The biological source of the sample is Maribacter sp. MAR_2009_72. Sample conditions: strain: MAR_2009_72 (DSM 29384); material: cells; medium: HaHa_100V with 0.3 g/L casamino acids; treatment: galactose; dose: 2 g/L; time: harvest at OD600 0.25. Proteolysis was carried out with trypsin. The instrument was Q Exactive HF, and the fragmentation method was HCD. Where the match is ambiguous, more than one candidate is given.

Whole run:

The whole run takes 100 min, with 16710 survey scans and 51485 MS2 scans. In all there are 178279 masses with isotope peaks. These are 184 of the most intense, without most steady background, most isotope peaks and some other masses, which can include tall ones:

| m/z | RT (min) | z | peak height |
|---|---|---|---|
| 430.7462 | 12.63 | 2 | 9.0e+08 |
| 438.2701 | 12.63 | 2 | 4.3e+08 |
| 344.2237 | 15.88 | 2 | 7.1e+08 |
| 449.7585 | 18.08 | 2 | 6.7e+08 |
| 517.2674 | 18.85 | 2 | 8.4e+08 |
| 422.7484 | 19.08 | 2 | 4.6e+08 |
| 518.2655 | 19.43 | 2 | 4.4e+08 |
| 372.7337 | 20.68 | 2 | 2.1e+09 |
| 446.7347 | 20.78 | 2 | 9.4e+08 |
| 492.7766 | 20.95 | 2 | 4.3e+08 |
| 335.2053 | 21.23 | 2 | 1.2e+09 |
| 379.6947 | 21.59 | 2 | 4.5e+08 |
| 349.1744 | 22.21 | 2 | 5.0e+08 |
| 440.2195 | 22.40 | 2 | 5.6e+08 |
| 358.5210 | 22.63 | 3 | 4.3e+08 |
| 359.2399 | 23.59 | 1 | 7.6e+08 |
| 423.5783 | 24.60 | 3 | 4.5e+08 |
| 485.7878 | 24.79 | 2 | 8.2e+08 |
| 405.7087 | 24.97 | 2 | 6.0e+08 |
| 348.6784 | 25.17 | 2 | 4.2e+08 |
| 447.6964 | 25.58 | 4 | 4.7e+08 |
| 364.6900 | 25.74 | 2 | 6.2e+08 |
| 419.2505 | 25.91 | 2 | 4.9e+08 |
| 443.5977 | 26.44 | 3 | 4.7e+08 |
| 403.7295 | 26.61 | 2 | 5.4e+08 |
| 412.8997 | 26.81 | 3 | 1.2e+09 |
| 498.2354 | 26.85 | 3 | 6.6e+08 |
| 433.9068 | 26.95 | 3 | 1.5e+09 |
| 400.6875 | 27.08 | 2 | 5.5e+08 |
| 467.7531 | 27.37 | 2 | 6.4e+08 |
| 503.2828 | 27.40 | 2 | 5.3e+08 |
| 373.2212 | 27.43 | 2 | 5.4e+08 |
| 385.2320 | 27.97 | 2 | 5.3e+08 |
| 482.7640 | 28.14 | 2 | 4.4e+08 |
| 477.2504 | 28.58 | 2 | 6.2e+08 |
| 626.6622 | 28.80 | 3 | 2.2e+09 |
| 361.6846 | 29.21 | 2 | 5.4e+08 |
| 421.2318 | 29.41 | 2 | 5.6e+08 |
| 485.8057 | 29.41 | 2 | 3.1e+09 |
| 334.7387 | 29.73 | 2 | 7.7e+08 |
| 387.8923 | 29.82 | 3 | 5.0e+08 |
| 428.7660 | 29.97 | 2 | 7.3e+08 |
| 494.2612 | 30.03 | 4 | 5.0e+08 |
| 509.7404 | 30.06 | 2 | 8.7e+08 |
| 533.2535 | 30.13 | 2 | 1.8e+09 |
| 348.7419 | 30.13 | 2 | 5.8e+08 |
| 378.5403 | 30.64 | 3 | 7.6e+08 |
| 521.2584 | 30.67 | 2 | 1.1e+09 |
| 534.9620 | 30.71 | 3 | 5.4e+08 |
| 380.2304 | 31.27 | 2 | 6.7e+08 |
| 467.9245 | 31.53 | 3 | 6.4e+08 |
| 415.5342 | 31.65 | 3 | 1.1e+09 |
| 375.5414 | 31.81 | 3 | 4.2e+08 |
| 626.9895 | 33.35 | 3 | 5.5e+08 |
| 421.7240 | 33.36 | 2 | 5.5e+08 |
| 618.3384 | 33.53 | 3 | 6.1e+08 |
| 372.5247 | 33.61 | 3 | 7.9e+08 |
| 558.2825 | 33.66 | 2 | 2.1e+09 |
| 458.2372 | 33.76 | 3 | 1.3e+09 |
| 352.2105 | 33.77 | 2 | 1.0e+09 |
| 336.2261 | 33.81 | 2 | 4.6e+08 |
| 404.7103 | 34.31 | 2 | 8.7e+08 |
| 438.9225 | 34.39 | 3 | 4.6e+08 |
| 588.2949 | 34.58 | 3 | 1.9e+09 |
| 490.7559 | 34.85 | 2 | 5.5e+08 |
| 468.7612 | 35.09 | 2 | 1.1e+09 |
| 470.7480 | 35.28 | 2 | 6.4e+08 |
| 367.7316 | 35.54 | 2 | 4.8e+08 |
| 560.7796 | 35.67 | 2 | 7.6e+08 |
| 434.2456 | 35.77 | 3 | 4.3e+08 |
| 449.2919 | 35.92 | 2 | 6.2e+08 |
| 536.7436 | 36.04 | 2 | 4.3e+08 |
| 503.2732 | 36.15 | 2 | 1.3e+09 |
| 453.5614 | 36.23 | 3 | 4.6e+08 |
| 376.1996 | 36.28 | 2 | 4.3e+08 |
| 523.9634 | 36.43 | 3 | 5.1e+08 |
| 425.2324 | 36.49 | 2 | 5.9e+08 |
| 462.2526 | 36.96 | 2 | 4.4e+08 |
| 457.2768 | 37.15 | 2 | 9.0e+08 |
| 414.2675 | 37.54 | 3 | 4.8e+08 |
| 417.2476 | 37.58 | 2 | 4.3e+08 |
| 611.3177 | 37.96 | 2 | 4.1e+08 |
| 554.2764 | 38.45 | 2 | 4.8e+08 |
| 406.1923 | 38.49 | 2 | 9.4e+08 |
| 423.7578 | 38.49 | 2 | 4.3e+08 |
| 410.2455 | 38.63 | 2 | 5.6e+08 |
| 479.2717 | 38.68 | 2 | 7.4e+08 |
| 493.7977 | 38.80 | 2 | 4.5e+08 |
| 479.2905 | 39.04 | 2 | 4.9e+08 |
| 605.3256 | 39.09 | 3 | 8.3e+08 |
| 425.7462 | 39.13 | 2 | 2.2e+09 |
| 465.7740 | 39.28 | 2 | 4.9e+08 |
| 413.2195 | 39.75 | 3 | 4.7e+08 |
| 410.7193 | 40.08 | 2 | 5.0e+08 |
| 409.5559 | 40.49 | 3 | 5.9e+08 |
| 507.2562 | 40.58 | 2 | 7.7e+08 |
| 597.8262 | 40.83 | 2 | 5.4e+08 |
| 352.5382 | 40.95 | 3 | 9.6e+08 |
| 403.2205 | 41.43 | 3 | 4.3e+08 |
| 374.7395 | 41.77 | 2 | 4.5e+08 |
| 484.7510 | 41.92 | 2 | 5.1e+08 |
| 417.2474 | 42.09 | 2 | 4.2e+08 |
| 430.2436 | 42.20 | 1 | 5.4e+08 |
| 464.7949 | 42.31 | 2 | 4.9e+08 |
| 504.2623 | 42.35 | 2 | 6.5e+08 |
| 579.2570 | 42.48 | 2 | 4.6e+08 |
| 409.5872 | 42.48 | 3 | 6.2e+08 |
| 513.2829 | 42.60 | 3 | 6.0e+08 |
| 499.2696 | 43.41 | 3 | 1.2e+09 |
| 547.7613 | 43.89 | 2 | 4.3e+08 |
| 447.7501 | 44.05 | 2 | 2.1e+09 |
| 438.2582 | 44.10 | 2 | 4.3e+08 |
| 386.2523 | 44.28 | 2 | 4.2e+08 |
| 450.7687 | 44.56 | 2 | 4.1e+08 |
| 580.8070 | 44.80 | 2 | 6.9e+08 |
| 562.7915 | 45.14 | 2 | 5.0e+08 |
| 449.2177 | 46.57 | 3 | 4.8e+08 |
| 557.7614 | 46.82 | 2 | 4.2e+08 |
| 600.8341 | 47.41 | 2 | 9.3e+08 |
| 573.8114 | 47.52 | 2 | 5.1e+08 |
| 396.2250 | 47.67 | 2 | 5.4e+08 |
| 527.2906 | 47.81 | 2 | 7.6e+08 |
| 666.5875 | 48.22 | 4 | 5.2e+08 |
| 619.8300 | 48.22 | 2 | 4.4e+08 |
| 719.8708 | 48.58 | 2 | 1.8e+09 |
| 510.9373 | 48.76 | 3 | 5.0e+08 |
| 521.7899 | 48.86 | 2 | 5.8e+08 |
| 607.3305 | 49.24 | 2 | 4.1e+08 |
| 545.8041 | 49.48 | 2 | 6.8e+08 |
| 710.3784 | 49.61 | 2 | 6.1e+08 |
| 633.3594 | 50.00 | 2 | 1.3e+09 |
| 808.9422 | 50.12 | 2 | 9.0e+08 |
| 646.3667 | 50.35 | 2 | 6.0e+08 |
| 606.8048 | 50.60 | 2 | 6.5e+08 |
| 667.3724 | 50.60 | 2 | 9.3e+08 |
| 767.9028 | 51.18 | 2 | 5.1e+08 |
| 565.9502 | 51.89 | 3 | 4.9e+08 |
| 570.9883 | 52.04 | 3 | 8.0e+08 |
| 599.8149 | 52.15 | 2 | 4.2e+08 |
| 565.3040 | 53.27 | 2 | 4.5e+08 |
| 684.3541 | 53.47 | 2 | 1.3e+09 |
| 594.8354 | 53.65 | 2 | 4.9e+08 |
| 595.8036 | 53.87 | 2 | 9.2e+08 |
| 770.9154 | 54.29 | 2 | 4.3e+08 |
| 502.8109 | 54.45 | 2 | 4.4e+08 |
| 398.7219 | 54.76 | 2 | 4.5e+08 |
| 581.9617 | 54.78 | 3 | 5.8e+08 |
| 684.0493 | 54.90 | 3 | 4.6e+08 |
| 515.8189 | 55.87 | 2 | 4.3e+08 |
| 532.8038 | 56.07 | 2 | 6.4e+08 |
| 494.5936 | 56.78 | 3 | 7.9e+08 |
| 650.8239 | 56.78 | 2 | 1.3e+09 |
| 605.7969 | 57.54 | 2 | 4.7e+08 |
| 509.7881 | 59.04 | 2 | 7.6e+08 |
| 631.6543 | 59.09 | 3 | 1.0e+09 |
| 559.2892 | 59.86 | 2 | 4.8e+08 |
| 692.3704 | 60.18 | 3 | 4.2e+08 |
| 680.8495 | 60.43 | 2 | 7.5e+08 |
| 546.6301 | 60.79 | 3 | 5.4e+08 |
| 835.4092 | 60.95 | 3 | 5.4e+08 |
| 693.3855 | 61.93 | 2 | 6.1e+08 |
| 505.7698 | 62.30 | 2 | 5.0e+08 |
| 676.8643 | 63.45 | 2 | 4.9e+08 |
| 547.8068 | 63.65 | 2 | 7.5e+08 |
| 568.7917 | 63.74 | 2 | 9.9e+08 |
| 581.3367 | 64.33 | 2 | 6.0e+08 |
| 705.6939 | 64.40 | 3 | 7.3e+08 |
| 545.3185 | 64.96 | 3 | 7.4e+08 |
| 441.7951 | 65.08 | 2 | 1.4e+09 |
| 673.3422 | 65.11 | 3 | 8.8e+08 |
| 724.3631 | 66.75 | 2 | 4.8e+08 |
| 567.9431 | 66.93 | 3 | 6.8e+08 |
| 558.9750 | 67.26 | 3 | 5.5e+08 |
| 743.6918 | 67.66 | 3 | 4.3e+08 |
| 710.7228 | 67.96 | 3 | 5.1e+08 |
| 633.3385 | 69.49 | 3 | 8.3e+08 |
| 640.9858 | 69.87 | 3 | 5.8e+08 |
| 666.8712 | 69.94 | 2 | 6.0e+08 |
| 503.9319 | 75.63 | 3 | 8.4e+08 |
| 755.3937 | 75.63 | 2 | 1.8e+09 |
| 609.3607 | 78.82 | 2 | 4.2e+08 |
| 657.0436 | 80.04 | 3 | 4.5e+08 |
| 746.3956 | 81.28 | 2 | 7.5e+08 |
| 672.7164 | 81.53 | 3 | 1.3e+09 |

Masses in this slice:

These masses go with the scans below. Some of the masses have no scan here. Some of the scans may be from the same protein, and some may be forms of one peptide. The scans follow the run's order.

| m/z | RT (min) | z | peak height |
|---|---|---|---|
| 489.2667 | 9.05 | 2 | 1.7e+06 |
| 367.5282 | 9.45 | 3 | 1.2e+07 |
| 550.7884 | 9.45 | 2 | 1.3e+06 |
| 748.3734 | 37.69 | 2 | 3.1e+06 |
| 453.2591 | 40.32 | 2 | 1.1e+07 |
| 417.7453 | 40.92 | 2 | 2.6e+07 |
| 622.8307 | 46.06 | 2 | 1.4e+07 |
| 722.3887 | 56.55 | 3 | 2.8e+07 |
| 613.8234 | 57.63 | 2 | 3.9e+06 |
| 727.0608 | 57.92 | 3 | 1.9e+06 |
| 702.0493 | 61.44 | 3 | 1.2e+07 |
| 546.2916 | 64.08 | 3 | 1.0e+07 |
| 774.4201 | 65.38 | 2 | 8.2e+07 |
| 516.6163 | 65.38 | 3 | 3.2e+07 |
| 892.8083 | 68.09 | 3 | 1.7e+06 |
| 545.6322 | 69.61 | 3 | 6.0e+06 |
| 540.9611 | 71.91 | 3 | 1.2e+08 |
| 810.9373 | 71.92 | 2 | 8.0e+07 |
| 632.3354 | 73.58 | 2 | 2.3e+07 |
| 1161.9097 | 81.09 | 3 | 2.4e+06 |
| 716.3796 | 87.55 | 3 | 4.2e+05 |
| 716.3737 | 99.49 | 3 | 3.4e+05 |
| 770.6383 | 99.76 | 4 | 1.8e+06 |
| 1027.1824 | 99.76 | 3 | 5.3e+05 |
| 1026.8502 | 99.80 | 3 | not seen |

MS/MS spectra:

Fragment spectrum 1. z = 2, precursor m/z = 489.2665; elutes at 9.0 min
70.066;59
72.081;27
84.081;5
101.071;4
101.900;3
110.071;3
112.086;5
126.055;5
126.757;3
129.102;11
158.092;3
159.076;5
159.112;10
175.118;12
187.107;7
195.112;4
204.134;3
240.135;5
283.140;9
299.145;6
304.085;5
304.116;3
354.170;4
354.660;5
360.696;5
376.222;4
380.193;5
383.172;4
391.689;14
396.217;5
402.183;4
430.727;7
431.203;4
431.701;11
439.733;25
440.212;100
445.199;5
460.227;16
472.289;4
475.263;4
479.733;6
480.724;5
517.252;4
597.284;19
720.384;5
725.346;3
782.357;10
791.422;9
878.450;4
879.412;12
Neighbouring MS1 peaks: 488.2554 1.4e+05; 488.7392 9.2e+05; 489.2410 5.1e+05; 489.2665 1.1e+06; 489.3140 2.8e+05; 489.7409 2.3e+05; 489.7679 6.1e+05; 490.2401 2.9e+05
Match: VSATDKATGK
P(correct): 99%
Runners-up: nothing close
Protein: a variant or close relative of Chaperone protein DnaK (dnaK, A0A1H4QIP0, Maribacter dokdonensis)
What each peak is:
ion	m/z
y2+	204.134
y4+	376.222
y7+	720.384
y7++	360.696
y8+	791.422
y8++	396.217
y9+	878.450
y9++	439.733
b2+	187.107
y1-H2O+	129.102
y9-H2O++	430.727
b3-H2O+	240.135
a2+	159.112
immonium V	72.081
immonium K-NH3	84.081

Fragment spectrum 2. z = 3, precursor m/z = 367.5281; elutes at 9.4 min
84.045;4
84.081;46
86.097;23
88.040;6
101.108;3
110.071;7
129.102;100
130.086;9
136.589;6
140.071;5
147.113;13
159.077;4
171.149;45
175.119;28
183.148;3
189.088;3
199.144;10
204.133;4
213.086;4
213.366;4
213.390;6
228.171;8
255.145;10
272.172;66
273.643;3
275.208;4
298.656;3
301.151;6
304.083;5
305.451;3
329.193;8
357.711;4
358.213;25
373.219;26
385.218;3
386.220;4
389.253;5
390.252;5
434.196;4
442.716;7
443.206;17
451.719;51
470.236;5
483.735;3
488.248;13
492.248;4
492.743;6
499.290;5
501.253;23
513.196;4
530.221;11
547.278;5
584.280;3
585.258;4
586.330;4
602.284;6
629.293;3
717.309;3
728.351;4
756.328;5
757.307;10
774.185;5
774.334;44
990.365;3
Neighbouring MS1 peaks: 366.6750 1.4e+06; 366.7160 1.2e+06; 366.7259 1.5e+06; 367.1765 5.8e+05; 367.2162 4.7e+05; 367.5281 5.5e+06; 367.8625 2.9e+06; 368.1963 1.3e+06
Match: VVKGDNDTPR
P(correct): 99%
Runners-up: nothing close
Protein: Chaperone protein DnaK (dnaK, A0A1H4QIP0, Maribacter dokdonensis)
What each peak is:
ion	m/z
y1+	175.119
y2+	272.172
y2++	136.589
y3+	373.219
y4+	488.248
y5+	602.284
y6+	717.309
y7+	774.334
y8++	451.719
y9++	501.253
b2+	199.144
b5+	499.290
b7+	728.351
y2-NH3+	255.145
y4-H2O+	470.236
y5-H2O+	584.280
y5-NH3+	585.258
y7-H2O+	756.328
y7-NH3+	757.307
y8-H2O++	442.716
y8-NH3++	443.206
y9-H2O++	492.248
y9-NH3++	492.743
b6-NH3++	298.656
a2+	171.149
int. VK	228.171
int. KGD	301.151
immonium K-NH3	84.081
immonium D	88.040
immonium K	101.108

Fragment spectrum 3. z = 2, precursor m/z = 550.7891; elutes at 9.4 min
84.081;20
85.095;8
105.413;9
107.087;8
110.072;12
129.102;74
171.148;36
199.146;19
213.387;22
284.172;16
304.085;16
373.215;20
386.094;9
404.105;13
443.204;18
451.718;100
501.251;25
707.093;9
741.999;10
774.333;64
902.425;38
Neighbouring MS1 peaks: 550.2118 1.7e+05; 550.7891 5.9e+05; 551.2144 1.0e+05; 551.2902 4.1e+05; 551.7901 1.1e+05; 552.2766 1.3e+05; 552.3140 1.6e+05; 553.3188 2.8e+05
Same neutral mass as scan 2, in a different charge state and at about the same time. Shared peaks include that scan's b2+, y3+, y7+, y8++ and y9++.
Match: VVKGDNDTPR
P(correct): 90%
Runners-up: nothing close
Protein: Chaperone protein DnaK (dnaK, A0A1H4QIP0, Maribacter dokdonensis)
What each peak is:
ion	m/z
y3+	373.215
y7+	774.333
y8+	902.425
y8++	451.718
y9++	501.251
b2+	199.146
y8-NH3++	443.204
a2+	171.148
immonium K-NH3	84.081

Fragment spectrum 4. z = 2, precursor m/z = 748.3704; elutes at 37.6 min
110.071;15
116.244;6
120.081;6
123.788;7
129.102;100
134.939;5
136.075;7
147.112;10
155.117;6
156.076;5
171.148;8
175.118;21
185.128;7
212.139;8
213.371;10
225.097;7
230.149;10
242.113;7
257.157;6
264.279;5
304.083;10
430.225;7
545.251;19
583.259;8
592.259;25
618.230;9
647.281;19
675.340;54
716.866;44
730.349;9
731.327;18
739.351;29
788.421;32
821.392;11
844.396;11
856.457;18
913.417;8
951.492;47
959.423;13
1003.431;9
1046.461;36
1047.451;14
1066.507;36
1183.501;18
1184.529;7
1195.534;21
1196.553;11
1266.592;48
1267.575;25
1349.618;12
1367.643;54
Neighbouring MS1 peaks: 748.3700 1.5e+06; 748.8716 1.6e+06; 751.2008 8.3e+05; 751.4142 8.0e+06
Match: no reliable match

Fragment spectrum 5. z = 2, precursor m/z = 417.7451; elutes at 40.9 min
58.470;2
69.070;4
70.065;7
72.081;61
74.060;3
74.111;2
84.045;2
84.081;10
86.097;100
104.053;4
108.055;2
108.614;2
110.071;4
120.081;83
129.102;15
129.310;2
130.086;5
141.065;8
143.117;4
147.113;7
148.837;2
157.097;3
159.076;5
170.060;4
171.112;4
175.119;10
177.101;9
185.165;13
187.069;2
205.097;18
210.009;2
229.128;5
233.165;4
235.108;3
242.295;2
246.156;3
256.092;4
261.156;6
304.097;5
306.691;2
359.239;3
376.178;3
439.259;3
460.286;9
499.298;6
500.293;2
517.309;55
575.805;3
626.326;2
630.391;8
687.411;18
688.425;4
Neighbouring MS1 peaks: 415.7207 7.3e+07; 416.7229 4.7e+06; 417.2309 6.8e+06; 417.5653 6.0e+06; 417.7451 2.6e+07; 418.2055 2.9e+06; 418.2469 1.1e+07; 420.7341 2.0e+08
Match: FGIGTIAR
P(correct): 99%
Runners-up: nothing close
What each peak is:
ion	m/z
y1+	175.119
y2+	246.156
y3+	359.239
y4+	460.286
y5+	517.309
y6+	630.391
y7+	687.411
b2+	205.097
y2-NH3+	229.128
y5-H2O+	499.298
y6-H2O++	306.691
a2+	177.101
int. GT-H2O	141.065
int. GI-CO	143.117
int. GT	159.076
int. GI	171.112
immonium T	74.060
immonium L/I	86.097
immonium F	120.081

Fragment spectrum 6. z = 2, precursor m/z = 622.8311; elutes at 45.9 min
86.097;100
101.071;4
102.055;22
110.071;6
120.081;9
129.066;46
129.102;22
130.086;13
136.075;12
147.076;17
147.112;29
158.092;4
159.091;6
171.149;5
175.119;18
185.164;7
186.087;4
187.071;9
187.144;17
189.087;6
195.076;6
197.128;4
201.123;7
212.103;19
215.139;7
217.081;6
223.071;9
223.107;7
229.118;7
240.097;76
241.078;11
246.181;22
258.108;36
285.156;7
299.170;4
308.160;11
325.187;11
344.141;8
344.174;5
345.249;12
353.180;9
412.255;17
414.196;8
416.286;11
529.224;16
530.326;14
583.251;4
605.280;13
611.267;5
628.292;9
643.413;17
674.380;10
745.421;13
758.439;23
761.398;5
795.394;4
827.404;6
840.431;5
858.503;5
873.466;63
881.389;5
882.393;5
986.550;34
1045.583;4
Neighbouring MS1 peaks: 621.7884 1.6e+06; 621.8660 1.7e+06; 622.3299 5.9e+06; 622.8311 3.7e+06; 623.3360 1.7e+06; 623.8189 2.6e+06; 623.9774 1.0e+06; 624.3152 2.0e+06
Match: EQIDDLNAVVK picked at isotope +1
P(correct): 90%
Runners-up: nothing close
What each peak is:
ion	m/z
y1+	147.112
y2+	246.181
y3+	345.249
y4+	416.286
y5+	530.326
y6+	643.413
y7+	758.439
y8+	873.466
y9+	986.550
b2+	258.108
y1-H2O+	129.102
y1-NH3+	130.086
b2-H2O+	240.097
b3-H2O+	353.180
a1+	102.055
int. NA-CO	158.092
int. NA	186.087
int. ID-CO	201.123
int. ID	229.118
int. NAV	285.156
int. LNA	299.170
int. DLNA	414.196
immonium L/I	86.097
immonium Q	101.071
Further peaks fit a co-eluting peptide: EAGEIAGLTVER, charge 2, m/z 622.83; its peaks: y1+ 175.119, b7+ 628.292, y6+ 674.380, y7+ 745.421, y8+ 858.503

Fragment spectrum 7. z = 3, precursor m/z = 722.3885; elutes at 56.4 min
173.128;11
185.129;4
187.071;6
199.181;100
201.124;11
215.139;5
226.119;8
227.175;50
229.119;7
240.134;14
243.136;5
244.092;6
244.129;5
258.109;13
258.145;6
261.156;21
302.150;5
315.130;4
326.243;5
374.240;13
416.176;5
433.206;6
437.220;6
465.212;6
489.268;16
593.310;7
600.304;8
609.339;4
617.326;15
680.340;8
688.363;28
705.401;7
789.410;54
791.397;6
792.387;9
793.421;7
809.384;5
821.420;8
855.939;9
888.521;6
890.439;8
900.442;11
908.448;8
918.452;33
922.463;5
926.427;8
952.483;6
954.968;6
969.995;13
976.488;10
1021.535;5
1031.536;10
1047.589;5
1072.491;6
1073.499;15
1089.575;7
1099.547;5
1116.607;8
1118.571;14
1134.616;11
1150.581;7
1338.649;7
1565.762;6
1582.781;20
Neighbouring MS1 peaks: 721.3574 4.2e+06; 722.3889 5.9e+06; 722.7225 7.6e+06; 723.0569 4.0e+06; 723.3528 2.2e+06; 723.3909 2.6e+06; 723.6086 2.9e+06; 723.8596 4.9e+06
Match: LIVEKPFGYSLETAQDLNK
P(correct): 99%
Runners-up: nothing close
What each peak is:
ion	m/z
y2+	261.156
y3+	374.240
y4+	489.268
y5+	617.326
y6+	688.363
y7+	789.410
y8+	918.452
y9+	1031.536
y10+	1118.571
y12+	1338.649
y14+	1582.781
y15++	855.939
y17++	969.995
b2+	227.175
b3+	326.243
b9+	1047.589
b10+	1134.616
y2-NH3+	244.129
y5-NH3+	600.304
y8-H2O+	900.442
y14-NH3+	1565.762
b10-H2O+	1116.607
a2+	199.181
int. SL-CO	173.128
int. SL	201.124
int. LE-CO	215.139
int. VE	229.119
int. EK-H2O	240.134
int. LE	243.136
int. QD	244.092
int. EK	258.145
int. PFG	302.150
int. AQD	315.130
int. TAQD	416.176
int. PFGY	465.212

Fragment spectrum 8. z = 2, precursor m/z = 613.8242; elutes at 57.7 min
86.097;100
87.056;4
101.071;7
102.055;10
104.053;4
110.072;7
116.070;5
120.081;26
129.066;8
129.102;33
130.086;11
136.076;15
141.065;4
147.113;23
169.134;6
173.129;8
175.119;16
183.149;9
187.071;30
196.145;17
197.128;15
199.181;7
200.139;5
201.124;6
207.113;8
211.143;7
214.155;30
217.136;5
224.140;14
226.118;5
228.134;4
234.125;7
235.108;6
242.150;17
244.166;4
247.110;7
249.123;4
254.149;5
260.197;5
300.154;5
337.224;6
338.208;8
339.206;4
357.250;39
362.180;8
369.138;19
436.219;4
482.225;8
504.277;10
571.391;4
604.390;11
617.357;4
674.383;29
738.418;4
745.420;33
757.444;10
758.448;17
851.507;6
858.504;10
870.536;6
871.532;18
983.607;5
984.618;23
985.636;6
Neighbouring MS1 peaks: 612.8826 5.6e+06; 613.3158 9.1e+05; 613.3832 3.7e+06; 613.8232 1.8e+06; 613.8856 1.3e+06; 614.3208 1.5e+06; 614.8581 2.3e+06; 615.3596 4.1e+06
Match: EAGE(-h2o)IAGLTVER
P(correct): 45%
Runners-up: E(-h2o)AGEIAGLTVER - 45%
Protein: Chaperone protein DnaK (dnaK, A0A1H4QIP0, Maribacter dokdonensis)
What each peak is (best match):
ion	m/z
y1+	175.119
y4+	504.277
y5+	617.357
y6+	674.383
y7+	745.420
y8+	858.504
b4+	369.138
b5+	482.225
a1+	102.055
int. IAG	242.150
immonium L/I	86.097

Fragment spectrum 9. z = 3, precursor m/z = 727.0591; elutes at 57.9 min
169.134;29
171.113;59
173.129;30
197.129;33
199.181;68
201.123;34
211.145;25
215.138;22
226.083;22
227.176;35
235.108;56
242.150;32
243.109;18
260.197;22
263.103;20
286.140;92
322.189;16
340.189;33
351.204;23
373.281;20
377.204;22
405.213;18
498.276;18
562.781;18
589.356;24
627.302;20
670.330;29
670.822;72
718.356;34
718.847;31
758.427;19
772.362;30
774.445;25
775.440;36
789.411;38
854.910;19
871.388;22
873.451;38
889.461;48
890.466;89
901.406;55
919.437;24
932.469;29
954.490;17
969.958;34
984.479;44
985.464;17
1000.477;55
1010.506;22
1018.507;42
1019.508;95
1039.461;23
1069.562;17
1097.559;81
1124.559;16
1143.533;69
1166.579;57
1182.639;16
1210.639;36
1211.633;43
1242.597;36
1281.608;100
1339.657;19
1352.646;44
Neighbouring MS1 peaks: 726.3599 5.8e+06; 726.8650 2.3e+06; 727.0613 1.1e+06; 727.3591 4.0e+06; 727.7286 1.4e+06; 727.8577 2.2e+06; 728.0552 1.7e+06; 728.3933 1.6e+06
Match: LIVEKPFGYSLE(me)TAQDLNK
P(correct): 40%
Runners-up: nothing close
What each peak is:
ion	m/z
y7+	789.411
y8+	932.469
y12+	1352.646
b2+	227.176
a2+	199.181

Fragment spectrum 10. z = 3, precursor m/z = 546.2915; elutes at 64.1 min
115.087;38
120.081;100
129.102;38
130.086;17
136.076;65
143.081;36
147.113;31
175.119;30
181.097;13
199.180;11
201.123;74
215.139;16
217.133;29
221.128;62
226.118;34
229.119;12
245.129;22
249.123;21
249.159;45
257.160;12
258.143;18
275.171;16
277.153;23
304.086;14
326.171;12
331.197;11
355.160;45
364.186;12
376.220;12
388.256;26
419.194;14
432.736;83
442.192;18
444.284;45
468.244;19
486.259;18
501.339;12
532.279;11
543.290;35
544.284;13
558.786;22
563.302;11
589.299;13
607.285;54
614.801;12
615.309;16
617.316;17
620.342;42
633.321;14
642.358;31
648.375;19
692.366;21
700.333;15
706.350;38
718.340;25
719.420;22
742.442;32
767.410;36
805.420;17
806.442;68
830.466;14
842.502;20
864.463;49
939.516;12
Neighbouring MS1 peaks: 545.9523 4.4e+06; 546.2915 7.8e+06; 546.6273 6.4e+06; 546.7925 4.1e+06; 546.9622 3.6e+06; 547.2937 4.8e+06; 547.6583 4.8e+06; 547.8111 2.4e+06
Match: LYSPQELSAM(ox)ILQK
P(correct): 99%
Runners-up: nothing close
Protein: Chaperone protein DnaK (dnaK, A0A1H4QIP0, Maribacter dokdonensis)
What each peak is:
ion	m/z
y1+	147.113
y2+	275.171
y3+	388.256
y4+	501.339
y5+	648.375
y7+	806.442
b2+	277.153
b3+	364.186
b5+	589.299
b6+	718.340
y1-H2O+	129.102
y1-NH3+	130.086
y2-H2O+	257.160
y2-NH3+	258.143
y7-CH4SO+	742.442
b6-H2O+	700.333
a2+	249.159
int. PQE	355.160
int. LSAM(ox)	419.194
int. SPQE	442.192
int. PQEL	468.244
immonium Y	136.076

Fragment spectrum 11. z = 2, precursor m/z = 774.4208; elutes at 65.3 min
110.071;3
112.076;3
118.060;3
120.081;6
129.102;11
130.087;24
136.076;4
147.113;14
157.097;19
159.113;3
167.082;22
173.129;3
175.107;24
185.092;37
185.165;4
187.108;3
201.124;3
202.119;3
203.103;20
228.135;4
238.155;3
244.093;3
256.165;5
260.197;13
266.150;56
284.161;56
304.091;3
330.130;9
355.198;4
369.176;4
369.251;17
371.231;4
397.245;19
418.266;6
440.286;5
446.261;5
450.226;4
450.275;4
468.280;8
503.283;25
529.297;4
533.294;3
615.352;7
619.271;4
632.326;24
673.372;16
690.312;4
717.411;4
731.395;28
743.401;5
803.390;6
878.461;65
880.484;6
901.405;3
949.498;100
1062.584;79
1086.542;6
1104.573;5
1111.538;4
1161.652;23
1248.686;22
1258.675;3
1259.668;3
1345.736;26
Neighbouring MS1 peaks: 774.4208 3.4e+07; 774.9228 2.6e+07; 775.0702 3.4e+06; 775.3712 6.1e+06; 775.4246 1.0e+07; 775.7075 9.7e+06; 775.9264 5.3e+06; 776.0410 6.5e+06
Match: TTPSVIAFVEGGEIK
P(correct): 99%
Runners-up: nothing close
Protein: a variant or close relative of Chaperone protein DnaK (dnaK, A0A1H4QIP0, Maribacter dokdonensis)
What each peak is:
ion	m/z
y1+	147.113
y2+	260.197
y4+	446.261
y5+	503.283
y6+	632.326
y7+	731.395
y8+	878.461
y9+	949.498
y10+	1062.584
y11+	1161.652
y12+	1248.686
y13+	1345.736
y13++	673.372
b2+	203.103
y1-H2O+	129.102
y1-NH3+	130.087
y3-H2O+	371.231
b2-H2O+	185.092
b4-H2O+	369.176
a2+	175.107
int. SV-CO	159.113
int. SV	187.108
int. EGG	244.093
int. PSV-H2O	266.150
int. PSV	284.161
int. PSVI	397.245
int. PSVIA	468.280
int. PSVIAF	615.352
immonium F	120.081

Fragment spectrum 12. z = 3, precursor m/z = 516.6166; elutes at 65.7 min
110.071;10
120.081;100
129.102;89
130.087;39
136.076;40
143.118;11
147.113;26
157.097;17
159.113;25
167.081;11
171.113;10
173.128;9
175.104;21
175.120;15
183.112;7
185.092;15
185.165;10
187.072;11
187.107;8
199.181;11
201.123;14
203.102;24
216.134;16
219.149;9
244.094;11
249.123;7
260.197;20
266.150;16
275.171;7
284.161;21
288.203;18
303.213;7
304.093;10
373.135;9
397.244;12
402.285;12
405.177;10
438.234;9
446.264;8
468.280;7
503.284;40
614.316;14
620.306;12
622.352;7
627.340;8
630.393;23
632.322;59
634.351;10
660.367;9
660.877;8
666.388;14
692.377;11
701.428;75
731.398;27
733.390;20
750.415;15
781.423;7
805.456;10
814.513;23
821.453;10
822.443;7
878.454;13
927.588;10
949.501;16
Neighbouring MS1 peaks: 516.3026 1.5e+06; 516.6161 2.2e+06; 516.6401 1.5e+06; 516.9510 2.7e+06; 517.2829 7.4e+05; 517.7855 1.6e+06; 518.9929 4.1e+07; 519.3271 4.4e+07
The same neutral mass as scan 11, at another charge and at about the same time. Recurring here: scan 11's y1+, y2+, y4+, y5+, y6+, y7+, y8+ and y9+.
Match: TTPSVIAFVEGGEIK
P(correct): 99%
Runners-up: nothing close
Protein: a variant or close relative of Chaperone protein DnaK (dnaK, A0A1H4QIP0, Maribacter dokdonensis)
What each peak is:
ion	m/z
y1+	147.113
y2+	260.197
y4+	446.264
y5+	503.284
y6+	632.322
y7+	731.398
y8+	878.454
y9+	949.501
b2+	203.102
y1-H2O+	129.102
y1-NH3+	130.087
y6-H2O+	614.316
b2-H2O+	185.092
a2+	175.104
int. EGG	244.094
int. PSV-H2O	266.150
int. PSV	284.161
int. EGGE	373.135
int. PSVI	397.244
int. PSVIA	468.280
immonium F	120.081
Further peaks fit a co-eluting peptide: SKFEQLIADLVKR, charge 3, m/z 516.30; its peaks: y1+ 175.120, b2+ 216.134, y2+ 303.213, y3+ 402.285, b5+ 620.306, y5+ 630.393, y6+ 701.428, b6+ 733.390, y7+ 814.513

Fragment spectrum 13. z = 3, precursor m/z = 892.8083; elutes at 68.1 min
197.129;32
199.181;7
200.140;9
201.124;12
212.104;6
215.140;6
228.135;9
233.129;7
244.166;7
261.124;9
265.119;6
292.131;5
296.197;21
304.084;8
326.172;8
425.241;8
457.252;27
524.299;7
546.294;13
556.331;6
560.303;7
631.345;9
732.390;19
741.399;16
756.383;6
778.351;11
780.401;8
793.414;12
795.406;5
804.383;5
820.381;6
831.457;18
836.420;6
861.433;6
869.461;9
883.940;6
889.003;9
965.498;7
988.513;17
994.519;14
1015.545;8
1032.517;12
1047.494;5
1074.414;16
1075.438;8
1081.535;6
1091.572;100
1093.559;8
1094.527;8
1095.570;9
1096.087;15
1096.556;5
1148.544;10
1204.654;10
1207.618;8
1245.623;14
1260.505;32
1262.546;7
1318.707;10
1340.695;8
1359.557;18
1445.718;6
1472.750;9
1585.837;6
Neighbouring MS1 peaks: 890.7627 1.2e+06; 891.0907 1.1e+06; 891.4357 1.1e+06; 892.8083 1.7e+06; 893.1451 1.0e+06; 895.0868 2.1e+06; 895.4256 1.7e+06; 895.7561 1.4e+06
Match: AKIELSSSAQTEINLPYVTATASGPK
P(correct): 90%
Runners-up: nothing close
Protein: Chaperone protein DnaK (dnaK, A0A1H4QIP0, Maribacter dokdonensis)
What each peak is:
ion	m/z
y2+	244.166
y6+	560.303
y7+	631.345
y8+	732.390
y9+	831.457
y10+	994.519
y11+	1091.572
y11++	546.294
y12+	1204.654
y13+	1318.707
b2+	200.140
b10+	1015.545
b12+	1245.623
b14+	1472.750
b15+	1585.837
b15++	793.414
y19-H2O++	965.498
b3-NH3+	296.197
b4-NH3+	425.241
b9-H2O+	869.461
b13-H2O+	1340.695
int. LS	201.124
int. IN	228.135
int. PY-CO	233.129
int. PY	261.124

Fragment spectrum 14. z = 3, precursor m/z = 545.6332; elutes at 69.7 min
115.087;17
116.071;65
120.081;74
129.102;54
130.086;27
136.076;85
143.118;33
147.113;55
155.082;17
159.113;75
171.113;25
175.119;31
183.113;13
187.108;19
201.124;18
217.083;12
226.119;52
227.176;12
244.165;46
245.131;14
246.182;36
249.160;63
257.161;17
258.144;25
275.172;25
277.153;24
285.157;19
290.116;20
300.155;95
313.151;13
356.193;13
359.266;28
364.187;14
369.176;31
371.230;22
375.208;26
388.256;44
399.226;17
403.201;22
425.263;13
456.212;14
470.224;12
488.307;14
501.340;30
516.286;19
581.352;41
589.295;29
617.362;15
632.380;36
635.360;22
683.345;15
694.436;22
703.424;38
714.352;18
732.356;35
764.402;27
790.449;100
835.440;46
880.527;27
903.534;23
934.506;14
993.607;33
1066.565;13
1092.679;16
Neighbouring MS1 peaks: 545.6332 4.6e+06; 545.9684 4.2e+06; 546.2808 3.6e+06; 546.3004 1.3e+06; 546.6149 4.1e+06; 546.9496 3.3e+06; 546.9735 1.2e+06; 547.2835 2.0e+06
Match: LYTPQELSAMILQK
P(correct): 99%
Runners-up: nothing close
Protein: a variant or close relative of Chaperone protein DnaK (dnaK, A0A1H4QIP0, Maribacter dokdonensis)
What each peak is:
ion	m/z
y1+	147.113
y2+	275.172
y3+	388.256
y4+	501.340
y5+	632.380
y6+	703.424
y7+	790.449
y8+	903.534
b2+	277.153
b6+	732.356
y1-H2O+	129.102
y1-NH3+	130.086
y2-H2O+	257.161
y2-NH3+	258.144
y3-NH3+	371.230
b6-H2O+	714.352
a2+	249.160
int. SAM	290.116
int. LSAM	403.201
int. TPQE	456.212
immonium Y	136.076
Further peaks fit a co-eluting peptide: TDVTASQVAEFIMPK, charge 3, m/z 546.28; its peaks: b2+ 217.083, y2+ 244.165, y3+ 375.208, y5+ 635.360, y6+ 764.402, y7+ 835.440, y8+ 934.506

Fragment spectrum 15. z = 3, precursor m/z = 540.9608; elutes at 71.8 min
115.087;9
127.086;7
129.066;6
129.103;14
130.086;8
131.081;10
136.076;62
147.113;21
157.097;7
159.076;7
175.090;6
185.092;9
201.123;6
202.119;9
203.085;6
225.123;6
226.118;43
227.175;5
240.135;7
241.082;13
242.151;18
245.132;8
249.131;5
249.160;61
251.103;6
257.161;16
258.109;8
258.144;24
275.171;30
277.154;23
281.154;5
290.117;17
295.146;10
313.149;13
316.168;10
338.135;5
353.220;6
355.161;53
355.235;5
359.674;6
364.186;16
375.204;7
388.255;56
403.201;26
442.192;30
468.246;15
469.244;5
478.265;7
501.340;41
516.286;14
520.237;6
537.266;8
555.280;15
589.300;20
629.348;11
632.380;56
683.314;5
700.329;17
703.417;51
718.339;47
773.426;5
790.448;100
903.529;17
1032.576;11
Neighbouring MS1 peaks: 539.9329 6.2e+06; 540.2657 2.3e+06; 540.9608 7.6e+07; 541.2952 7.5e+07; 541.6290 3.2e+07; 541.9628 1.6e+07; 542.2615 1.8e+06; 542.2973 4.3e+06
Relative to scan 10, this peptide measures about 15.99 Da lighter. The peaks in common include scan 10's b2+, b3+, b5+, b6+, y1+, y2+, y3+ and y4+. Shifted by that mass: scan 10's y5+ to 632.380, y7+ to 790.448.
Match: LYSPQELSAMILQK
P(correct): 99%
Runners-up: nothing close
Protein: Chaperone protein DnaK (dnaK, A0A1H4QIP0, Maribacter dokdonensis)
What each peak is:
ion	m/z
y1+	147.113
y2+	275.171
y3+	388.255
y4+	501.340
y5+	632.380
y6+	703.417
y7+	790.448
y8+	903.529
y9+	1032.576
y11++	629.348
b2+	277.154
b3+	364.186
b5+	589.300
b6+	718.339
y1-H2O+	129.103
y1-NH3+	130.086
y2-H2O+	257.161
y2-NH3+	258.144
y7-NH3+	773.426
b6-H2O+	700.329
a2+	249.160
int. SA-CO	131.081
int. SP-CO	157.097
int. SA	159.076
int. AM-CO	175.090
int. SP	185.092
int. LS	201.123
int. AM	203.085
int. PQ	226.118
int. IL	227.175
int. LQ	242.151
int. MI	245.132
int. YS	251.103
int. QE	258.109
int. SAM	290.117
int. SPQ	313.149
int. AMI	316.168
int. PQE	355.161
int. ILQ	355.235
int. LSAM	403.201
int. SPQE	442.192
int. PQEL	468.246
int. PQELS	555.280
immonium Y	136.076

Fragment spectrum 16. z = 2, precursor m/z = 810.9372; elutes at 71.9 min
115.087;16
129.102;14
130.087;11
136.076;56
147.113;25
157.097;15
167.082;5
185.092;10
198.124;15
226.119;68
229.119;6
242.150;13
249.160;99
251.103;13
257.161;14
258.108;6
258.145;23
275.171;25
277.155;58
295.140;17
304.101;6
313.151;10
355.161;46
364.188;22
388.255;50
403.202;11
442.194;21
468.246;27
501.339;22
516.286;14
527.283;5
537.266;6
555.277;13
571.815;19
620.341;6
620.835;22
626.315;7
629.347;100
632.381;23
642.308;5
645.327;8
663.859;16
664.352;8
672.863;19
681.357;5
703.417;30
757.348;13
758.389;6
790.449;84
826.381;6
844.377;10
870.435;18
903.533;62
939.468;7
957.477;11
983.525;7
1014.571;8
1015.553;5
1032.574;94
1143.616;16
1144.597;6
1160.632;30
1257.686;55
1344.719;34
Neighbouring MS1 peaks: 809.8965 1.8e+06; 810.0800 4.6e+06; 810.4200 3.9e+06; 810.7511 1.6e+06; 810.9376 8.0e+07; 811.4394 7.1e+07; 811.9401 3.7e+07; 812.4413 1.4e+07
Same neutral mass as scan 15, in a different charge state and at about the same time. Recurring here: scan 15's y3+, y4+, y5+, y6+, y7+, y8+, y9+ and y11++.
Match: LYSPQELSAMILQK
P(correct): 99%
Runners-up: nothing close
Protein: Chaperone protein DnaK (dnaK, A0A1H4QIP0, Maribacter dokdonensis)
What each peak is:
ion	m/z
y1+	147.113
y2+	275.171
y3+	388.255
y4+	501.339
y5+	632.381
y6+	703.417
y7+	790.449
y8+	903.533
y9+	1032.574
y10+	1160.632
y11+	1257.686
y11++	629.347
y12+	1344.719
y12++	672.863
b2+	277.155
b3+	364.188
y1-H2O+	129.102
y1-NH3+	130.087
y2-H2O+	257.161
y2-NH3+	258.145
y9-H2O+	1014.571
y9-NH3+	1015.553
y10-NH3+	1143.616
y10-H2O++	571.815
y11-H2O++	620.341
y11-NH3++	620.835
y12-H2O++	663.859
y12-NH3++	664.352
a2+	249.160
int. SP-CO	157.097
int. SP-H2O	167.082
int. SP	185.092
int. PQ-CO	198.124
int. PQ	226.119
int. LQ	242.150
int. YS	251.103
int. QE	258.108
int. SPQ-H2O	295.140
int. SPQ	313.151
int. PQE	355.161
int. LSAM	403.202
int. SPQE	442.194
int. PQEL	468.246
int. PQELS	555.277
int. PQELSA	626.315
immonium Y	136.076

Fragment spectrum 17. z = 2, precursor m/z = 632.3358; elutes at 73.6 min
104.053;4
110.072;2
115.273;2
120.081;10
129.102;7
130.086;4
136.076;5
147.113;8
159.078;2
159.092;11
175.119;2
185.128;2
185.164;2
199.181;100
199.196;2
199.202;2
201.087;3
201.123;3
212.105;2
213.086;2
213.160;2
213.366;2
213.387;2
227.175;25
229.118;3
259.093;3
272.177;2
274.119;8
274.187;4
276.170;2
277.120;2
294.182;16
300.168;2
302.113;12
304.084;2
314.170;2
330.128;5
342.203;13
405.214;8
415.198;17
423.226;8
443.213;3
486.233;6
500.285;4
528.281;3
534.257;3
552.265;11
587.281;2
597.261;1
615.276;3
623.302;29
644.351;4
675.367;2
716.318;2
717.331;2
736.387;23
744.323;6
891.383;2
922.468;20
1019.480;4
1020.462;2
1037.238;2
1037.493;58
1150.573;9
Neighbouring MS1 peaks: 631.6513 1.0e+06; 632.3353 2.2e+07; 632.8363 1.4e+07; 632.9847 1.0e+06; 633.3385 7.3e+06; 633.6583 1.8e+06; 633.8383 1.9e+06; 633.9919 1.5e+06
Match: IIDWLAEEFK
P(correct): 99%
Runners-up: nothing close
Protein: Chaperone protein DnaK (dnaK, A0A1H4QIP0, Maribacter dokdonensis)
What each peak is:
ion	m/z
y1+	147.113
y2+	294.182
y3+	423.226
y4+	552.265
y5+	623.302
y6+	736.387
y7+	922.468
y8+	1037.493
y9+	1150.573
b2+	227.175
b3+	342.203
b4+	528.281
y1-H2O+	129.102
y1-NH3+	130.086
y2-H2O+	276.170
y3-H2O+	405.214
y4-H2O+	534.257
y8-H2O+	1019.480
y8-NH3+	1020.462
a2+	199.181
a4+	500.285
int. LA	185.128
int. AE	201.087
int. ID-CO	201.123
int. ID	229.118
int. EE	259.093
int. WL-CO	272.177
int. DW-CO	274.119
int. EF	277.120
int. WL	300.168
int. DW	302.113
int. LAE	314.170
int. AEE	330.128
int. IDW	415.198
int. LAEE	443.213
int. DWLA	486.233
immonium F	120.081
immonium W	159.092

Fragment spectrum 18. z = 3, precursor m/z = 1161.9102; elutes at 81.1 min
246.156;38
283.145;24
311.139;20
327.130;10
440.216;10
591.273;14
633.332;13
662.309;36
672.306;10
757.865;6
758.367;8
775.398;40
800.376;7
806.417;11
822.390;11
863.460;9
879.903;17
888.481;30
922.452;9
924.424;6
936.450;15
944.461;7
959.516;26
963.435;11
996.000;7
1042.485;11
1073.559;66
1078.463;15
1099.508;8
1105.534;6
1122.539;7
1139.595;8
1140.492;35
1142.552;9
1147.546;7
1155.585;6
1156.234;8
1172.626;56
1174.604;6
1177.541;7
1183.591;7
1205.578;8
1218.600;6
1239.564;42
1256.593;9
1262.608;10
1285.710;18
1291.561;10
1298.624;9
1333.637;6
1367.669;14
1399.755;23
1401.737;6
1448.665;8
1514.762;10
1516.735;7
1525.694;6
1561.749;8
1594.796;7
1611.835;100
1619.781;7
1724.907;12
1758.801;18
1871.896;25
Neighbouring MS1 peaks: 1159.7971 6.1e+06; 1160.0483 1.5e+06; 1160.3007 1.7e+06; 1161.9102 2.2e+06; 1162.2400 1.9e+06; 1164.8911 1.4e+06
Match: no peptide assigned

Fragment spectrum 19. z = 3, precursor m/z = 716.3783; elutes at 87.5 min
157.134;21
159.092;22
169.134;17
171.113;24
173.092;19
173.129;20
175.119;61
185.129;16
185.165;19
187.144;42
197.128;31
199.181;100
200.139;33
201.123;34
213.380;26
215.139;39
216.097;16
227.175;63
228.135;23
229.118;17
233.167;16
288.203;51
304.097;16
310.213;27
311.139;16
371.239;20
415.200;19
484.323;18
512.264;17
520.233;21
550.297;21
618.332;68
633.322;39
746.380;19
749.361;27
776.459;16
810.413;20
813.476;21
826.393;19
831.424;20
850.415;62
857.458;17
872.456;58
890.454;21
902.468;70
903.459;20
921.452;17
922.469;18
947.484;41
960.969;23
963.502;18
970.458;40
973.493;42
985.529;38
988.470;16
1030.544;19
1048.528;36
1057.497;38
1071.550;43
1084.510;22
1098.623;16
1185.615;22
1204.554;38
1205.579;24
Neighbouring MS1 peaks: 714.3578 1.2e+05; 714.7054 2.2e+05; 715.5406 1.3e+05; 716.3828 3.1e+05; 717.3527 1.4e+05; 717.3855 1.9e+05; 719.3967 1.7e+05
Match: IIDWLAEEFKAEEGLDLR
P(correct): 90%
Runners-up: nothing close
Protein: Chaperone protein DnaK (dnaK, A0A1H4QIP0, Maribacter dokdonensis)
What each peak is:
ion	m/z
y1+	175.119
y2+	288.203
y7+	831.424
y8+	902.468
y9+	1030.544
y14++	810.413
y15++	903.459
y16++	960.969
b2+	227.175
b16-H2O++	921.452
a2+	199.181
int. IDW	415.200
immonium W	159.092

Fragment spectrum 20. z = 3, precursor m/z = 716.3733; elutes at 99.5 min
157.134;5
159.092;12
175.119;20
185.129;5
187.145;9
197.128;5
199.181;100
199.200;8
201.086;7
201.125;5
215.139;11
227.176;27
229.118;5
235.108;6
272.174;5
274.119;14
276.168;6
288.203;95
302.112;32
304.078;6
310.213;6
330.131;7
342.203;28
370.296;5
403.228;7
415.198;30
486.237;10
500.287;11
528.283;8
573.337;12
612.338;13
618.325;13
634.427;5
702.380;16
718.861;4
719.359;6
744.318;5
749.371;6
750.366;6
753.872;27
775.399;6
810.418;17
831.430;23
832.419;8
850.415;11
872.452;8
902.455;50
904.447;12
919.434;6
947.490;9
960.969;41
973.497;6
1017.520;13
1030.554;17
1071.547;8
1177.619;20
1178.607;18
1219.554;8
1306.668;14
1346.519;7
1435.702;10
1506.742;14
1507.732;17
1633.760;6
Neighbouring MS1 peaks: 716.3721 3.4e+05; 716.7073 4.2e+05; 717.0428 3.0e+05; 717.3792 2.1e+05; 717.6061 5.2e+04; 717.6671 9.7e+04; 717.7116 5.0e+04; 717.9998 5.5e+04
The same precursor as scan 19, but 12 min later. Shared peaks include that scan's b2+, y1+, y2+, y7+, y8+, y9+, y14++ and y16++.
Match: IIDWLAEEFKAEEGLDLR
P(correct): 99%
Runners-up: nothing close
Protein: Chaperone protein DnaK (dnaK, A0A1H4QIP0, Maribacter dokdonensis)
What each peak is:
ion	m/z
y1+	175.119
y2+	288.203
y3+	403.228
y5+	573.337
y6+	702.380
y7+	831.430
y8+	902.455
y9+	1030.554
y10+	1177.619
y11+	1306.668
y12+	1435.702
y13+	1506.742
y13++	753.872
y14++	810.418
y16++	960.969
y17++	1017.520
b2+	227.176
b3+	342.203
b4+	528.283
a2+	199.181
a4+	500.287
int. LA-CO	157.134
int. LA	185.129
int. AE	201.086
int. ID-CO	201.125
int. ID	229.118
int. DW-CO	274.119
int. FK	276.168
int. DW	302.112
int. AEE	330.131
int. IDW	415.198
int. DWLA	486.237
immonium W	159.092

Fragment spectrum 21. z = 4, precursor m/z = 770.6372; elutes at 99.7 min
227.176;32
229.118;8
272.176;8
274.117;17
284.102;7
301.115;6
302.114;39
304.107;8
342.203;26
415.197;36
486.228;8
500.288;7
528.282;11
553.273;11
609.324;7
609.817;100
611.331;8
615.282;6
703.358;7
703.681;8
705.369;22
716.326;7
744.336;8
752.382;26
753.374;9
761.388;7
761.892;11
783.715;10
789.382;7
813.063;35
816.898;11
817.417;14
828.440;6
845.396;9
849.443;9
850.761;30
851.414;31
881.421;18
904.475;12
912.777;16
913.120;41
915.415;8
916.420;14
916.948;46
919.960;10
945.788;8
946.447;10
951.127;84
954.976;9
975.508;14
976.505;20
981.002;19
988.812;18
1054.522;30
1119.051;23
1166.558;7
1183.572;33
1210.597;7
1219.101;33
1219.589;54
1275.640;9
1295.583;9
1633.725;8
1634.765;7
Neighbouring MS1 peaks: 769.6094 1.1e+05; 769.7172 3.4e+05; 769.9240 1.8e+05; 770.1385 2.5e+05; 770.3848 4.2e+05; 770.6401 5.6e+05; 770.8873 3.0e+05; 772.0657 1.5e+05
Match: IIDWLAEEFKAEEGLDLREDSMALQR picked at isotope +2
P(correct): 99%
Runners-up: nothing close
Protein: Chaperone protein DnaK (dnaK, A0A1H4QIP0, Maribacter dokdonensis)
What each peak is:
ion	m/z
y6+	705.369
y9++	553.273
y10++	609.817
y13++	752.382
y14++	816.898
y15++	881.421
y16++	916.948
y17++	981.002
y18++	1054.522
y18+++	703.358
y19++	1119.051
y20++	1183.572
y20+++	789.382
y21++	1219.101
y21+++	813.063
y22++	1275.640
y22+++	850.761
y23+++	912.777
y24+++	951.127
y25+++	988.812
b2+	227.176
b3+	342.203
b4+	528.282
b19+++	753.374
y21-NH3++	1210.597
a4+	500.288
int. ID	229.118
int. DW-CO	274.117
int. DW	302.114
int. IDW	415.197

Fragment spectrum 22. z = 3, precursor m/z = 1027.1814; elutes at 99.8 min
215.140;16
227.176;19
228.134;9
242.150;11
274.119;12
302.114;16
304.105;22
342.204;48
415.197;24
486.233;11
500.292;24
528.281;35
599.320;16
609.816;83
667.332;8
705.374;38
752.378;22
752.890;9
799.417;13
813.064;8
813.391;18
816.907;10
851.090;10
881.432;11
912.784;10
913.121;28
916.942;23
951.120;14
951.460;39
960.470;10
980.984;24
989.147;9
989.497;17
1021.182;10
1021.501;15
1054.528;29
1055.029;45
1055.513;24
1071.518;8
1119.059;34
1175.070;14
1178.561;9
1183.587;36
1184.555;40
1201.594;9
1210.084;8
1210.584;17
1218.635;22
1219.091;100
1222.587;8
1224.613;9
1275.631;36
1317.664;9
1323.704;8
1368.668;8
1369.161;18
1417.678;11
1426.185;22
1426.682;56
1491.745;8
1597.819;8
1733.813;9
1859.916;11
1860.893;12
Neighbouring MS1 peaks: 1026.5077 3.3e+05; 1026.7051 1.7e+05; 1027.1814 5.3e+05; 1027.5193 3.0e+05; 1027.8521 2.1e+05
Match: IIDWLAEEFKAEEGLDLREDSMALQR picked at isotope +2
P(correct): 99%
Runners-up: nothing close
Protein: Chaperone protein DnaK (dnaK, A0A1H4QIP0, Maribacter dokdonensis)
What each peak is:
ion	m/z
y6+	705.374
y10+	1218.635
y10++	609.816
y11++	667.332
y13++	752.378
y14++	816.907
y15++	881.432
y16++	916.942
y17++	980.984
y18++	1054.528
y19++	1119.059
y20++	1183.587
y21++	1219.091
y22++	1275.631
y23++	1368.668
y23+++	912.784
y24++	1426.185
y24+++	951.120
b2+	227.176
b3+	342.204
b4+	528.281
b16+	1859.916
y10-NH3+	1201.594
y20-NH3++	1175.070
y21-H2O++	1210.084
y21-NH3++	1210.584
y24-NH3++	1417.678
b20-NH3++	1178.561
int. LQ	242.150
int. DW-CO	274.119
int. DW	302.114
int. IDW	415.197
int. DWLA	486.233
y23+++ 13C	913.121
y24+++ 13C	951.460
y18++ 13C	1055.029
y23++ 13C	1369.161
y24++ 13C	1426.682

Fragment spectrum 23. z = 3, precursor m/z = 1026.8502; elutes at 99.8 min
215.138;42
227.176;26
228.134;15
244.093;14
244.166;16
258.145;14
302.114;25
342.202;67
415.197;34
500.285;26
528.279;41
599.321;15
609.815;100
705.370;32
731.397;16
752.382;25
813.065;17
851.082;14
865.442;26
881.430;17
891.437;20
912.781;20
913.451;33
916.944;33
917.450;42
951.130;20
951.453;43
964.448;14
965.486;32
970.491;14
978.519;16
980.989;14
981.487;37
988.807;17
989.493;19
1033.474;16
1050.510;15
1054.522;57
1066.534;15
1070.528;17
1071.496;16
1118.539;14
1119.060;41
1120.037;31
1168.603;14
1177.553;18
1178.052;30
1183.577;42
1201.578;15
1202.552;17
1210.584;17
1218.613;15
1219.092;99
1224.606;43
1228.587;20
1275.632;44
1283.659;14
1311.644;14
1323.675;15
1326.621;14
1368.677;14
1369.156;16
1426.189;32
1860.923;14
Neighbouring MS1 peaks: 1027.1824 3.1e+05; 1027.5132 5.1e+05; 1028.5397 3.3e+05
Match: IIDWLAEEFKAEEGLDLREDSMALQR picked at isotope +1
P(correct): 99%
Runners-up: nothing close
Protein: Chaperone protein DnaK (dnaK, A0A1H4QIP0, Maribacter dokdonensis)
What each peak is:
ion	m/z
y6+	705.370
y10+	1218.613
y10++	609.815
y13++	752.382
y15++	881.430
y16++	916.944
y17++	980.989
y18++	1054.522
y19++	1119.060
y20++	1183.577
y21++	1219.092
y22++	1275.632
y23++	1368.677
y23+++	912.781
y24++	1426.189
y24+++	951.130
b2+	227.176
b3+	342.202
b4+	528.279
b8+	970.491
y10-NH3+	1201.578
y21-NH3++	1210.584
a4+	500.285
int. DW	302.114
int. IDW	415.197
y16++ 13C	917.450
y17++ 13C	981.487

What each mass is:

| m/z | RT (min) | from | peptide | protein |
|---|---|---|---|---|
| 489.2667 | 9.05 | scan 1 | VSATDKATGK | a variant or close relative of dnaK |
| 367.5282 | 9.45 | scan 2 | VVKGDNDTPR | dnaK |
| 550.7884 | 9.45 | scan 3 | VVKGDNDTPR | dnaK |
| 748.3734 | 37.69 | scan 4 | unassigned | - |
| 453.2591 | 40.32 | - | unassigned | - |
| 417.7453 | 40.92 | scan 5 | FGIGTIAR | - |
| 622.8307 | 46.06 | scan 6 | EQIDDLNAVVK picked at isotope +1 | - |
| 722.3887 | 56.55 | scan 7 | LIVEKPFGYSLETAQDLNK | - |
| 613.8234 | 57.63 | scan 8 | EAGE(-h2o)IAGLTVER (site uncertain) | dnaK |
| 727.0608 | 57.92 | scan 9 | LIVEKPFGYSLE(me)TAQDLNK (only a guess) | - |
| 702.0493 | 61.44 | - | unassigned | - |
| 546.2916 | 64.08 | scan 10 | LYSPQELSAM(ox)ILQK | dnaK |
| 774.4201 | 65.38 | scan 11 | TTPSVIAFVEGGEIK | a variant or close relative of dnaK |
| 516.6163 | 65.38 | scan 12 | TTPSVIAFVEGGEIK | a variant or close relative of dnaK |
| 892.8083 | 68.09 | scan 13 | AKIELSSSAQTEINLPYVTATASGPK | dnaK |
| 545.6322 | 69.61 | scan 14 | LYTPQELSAMILQK | a variant or close relative of dnaK |
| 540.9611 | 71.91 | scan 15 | LYSPQELSAMILQK | dnaK |
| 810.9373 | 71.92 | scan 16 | LYSPQELSAMILQK | dnaK |
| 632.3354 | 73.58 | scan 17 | IIDWLAEEFK | dnaK |
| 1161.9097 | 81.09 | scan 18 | unassigned | - |
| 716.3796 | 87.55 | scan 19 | IIDWLAEEFKAEEGLDLR | dnaK |
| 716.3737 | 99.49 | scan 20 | IIDWLAEEFKAEEGLDLR | dnaK |
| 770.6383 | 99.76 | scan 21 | IIDWLAEEFKAEEGLDLREDSMALQR picked at isotope +2 | dnaK |
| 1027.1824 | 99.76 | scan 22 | IIDWLAEEFKAEEGLDLREDSMALQR picked at isotope +2 | dnaK |
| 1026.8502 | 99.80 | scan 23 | IIDWLAEEFKAEEGLDLREDSMALQR picked at isotope +1 | dnaK |

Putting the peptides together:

- Scans 1, 2, 3, 8, 10, 11, 12, 13, 14, 15, 16, 17, 19, 20, 21, 22 and 23: 10 peptides of Chaperone protein DnaK (dnaK, A0A1H4QIP0, Maribacter dokdonensis) or of its close relatives.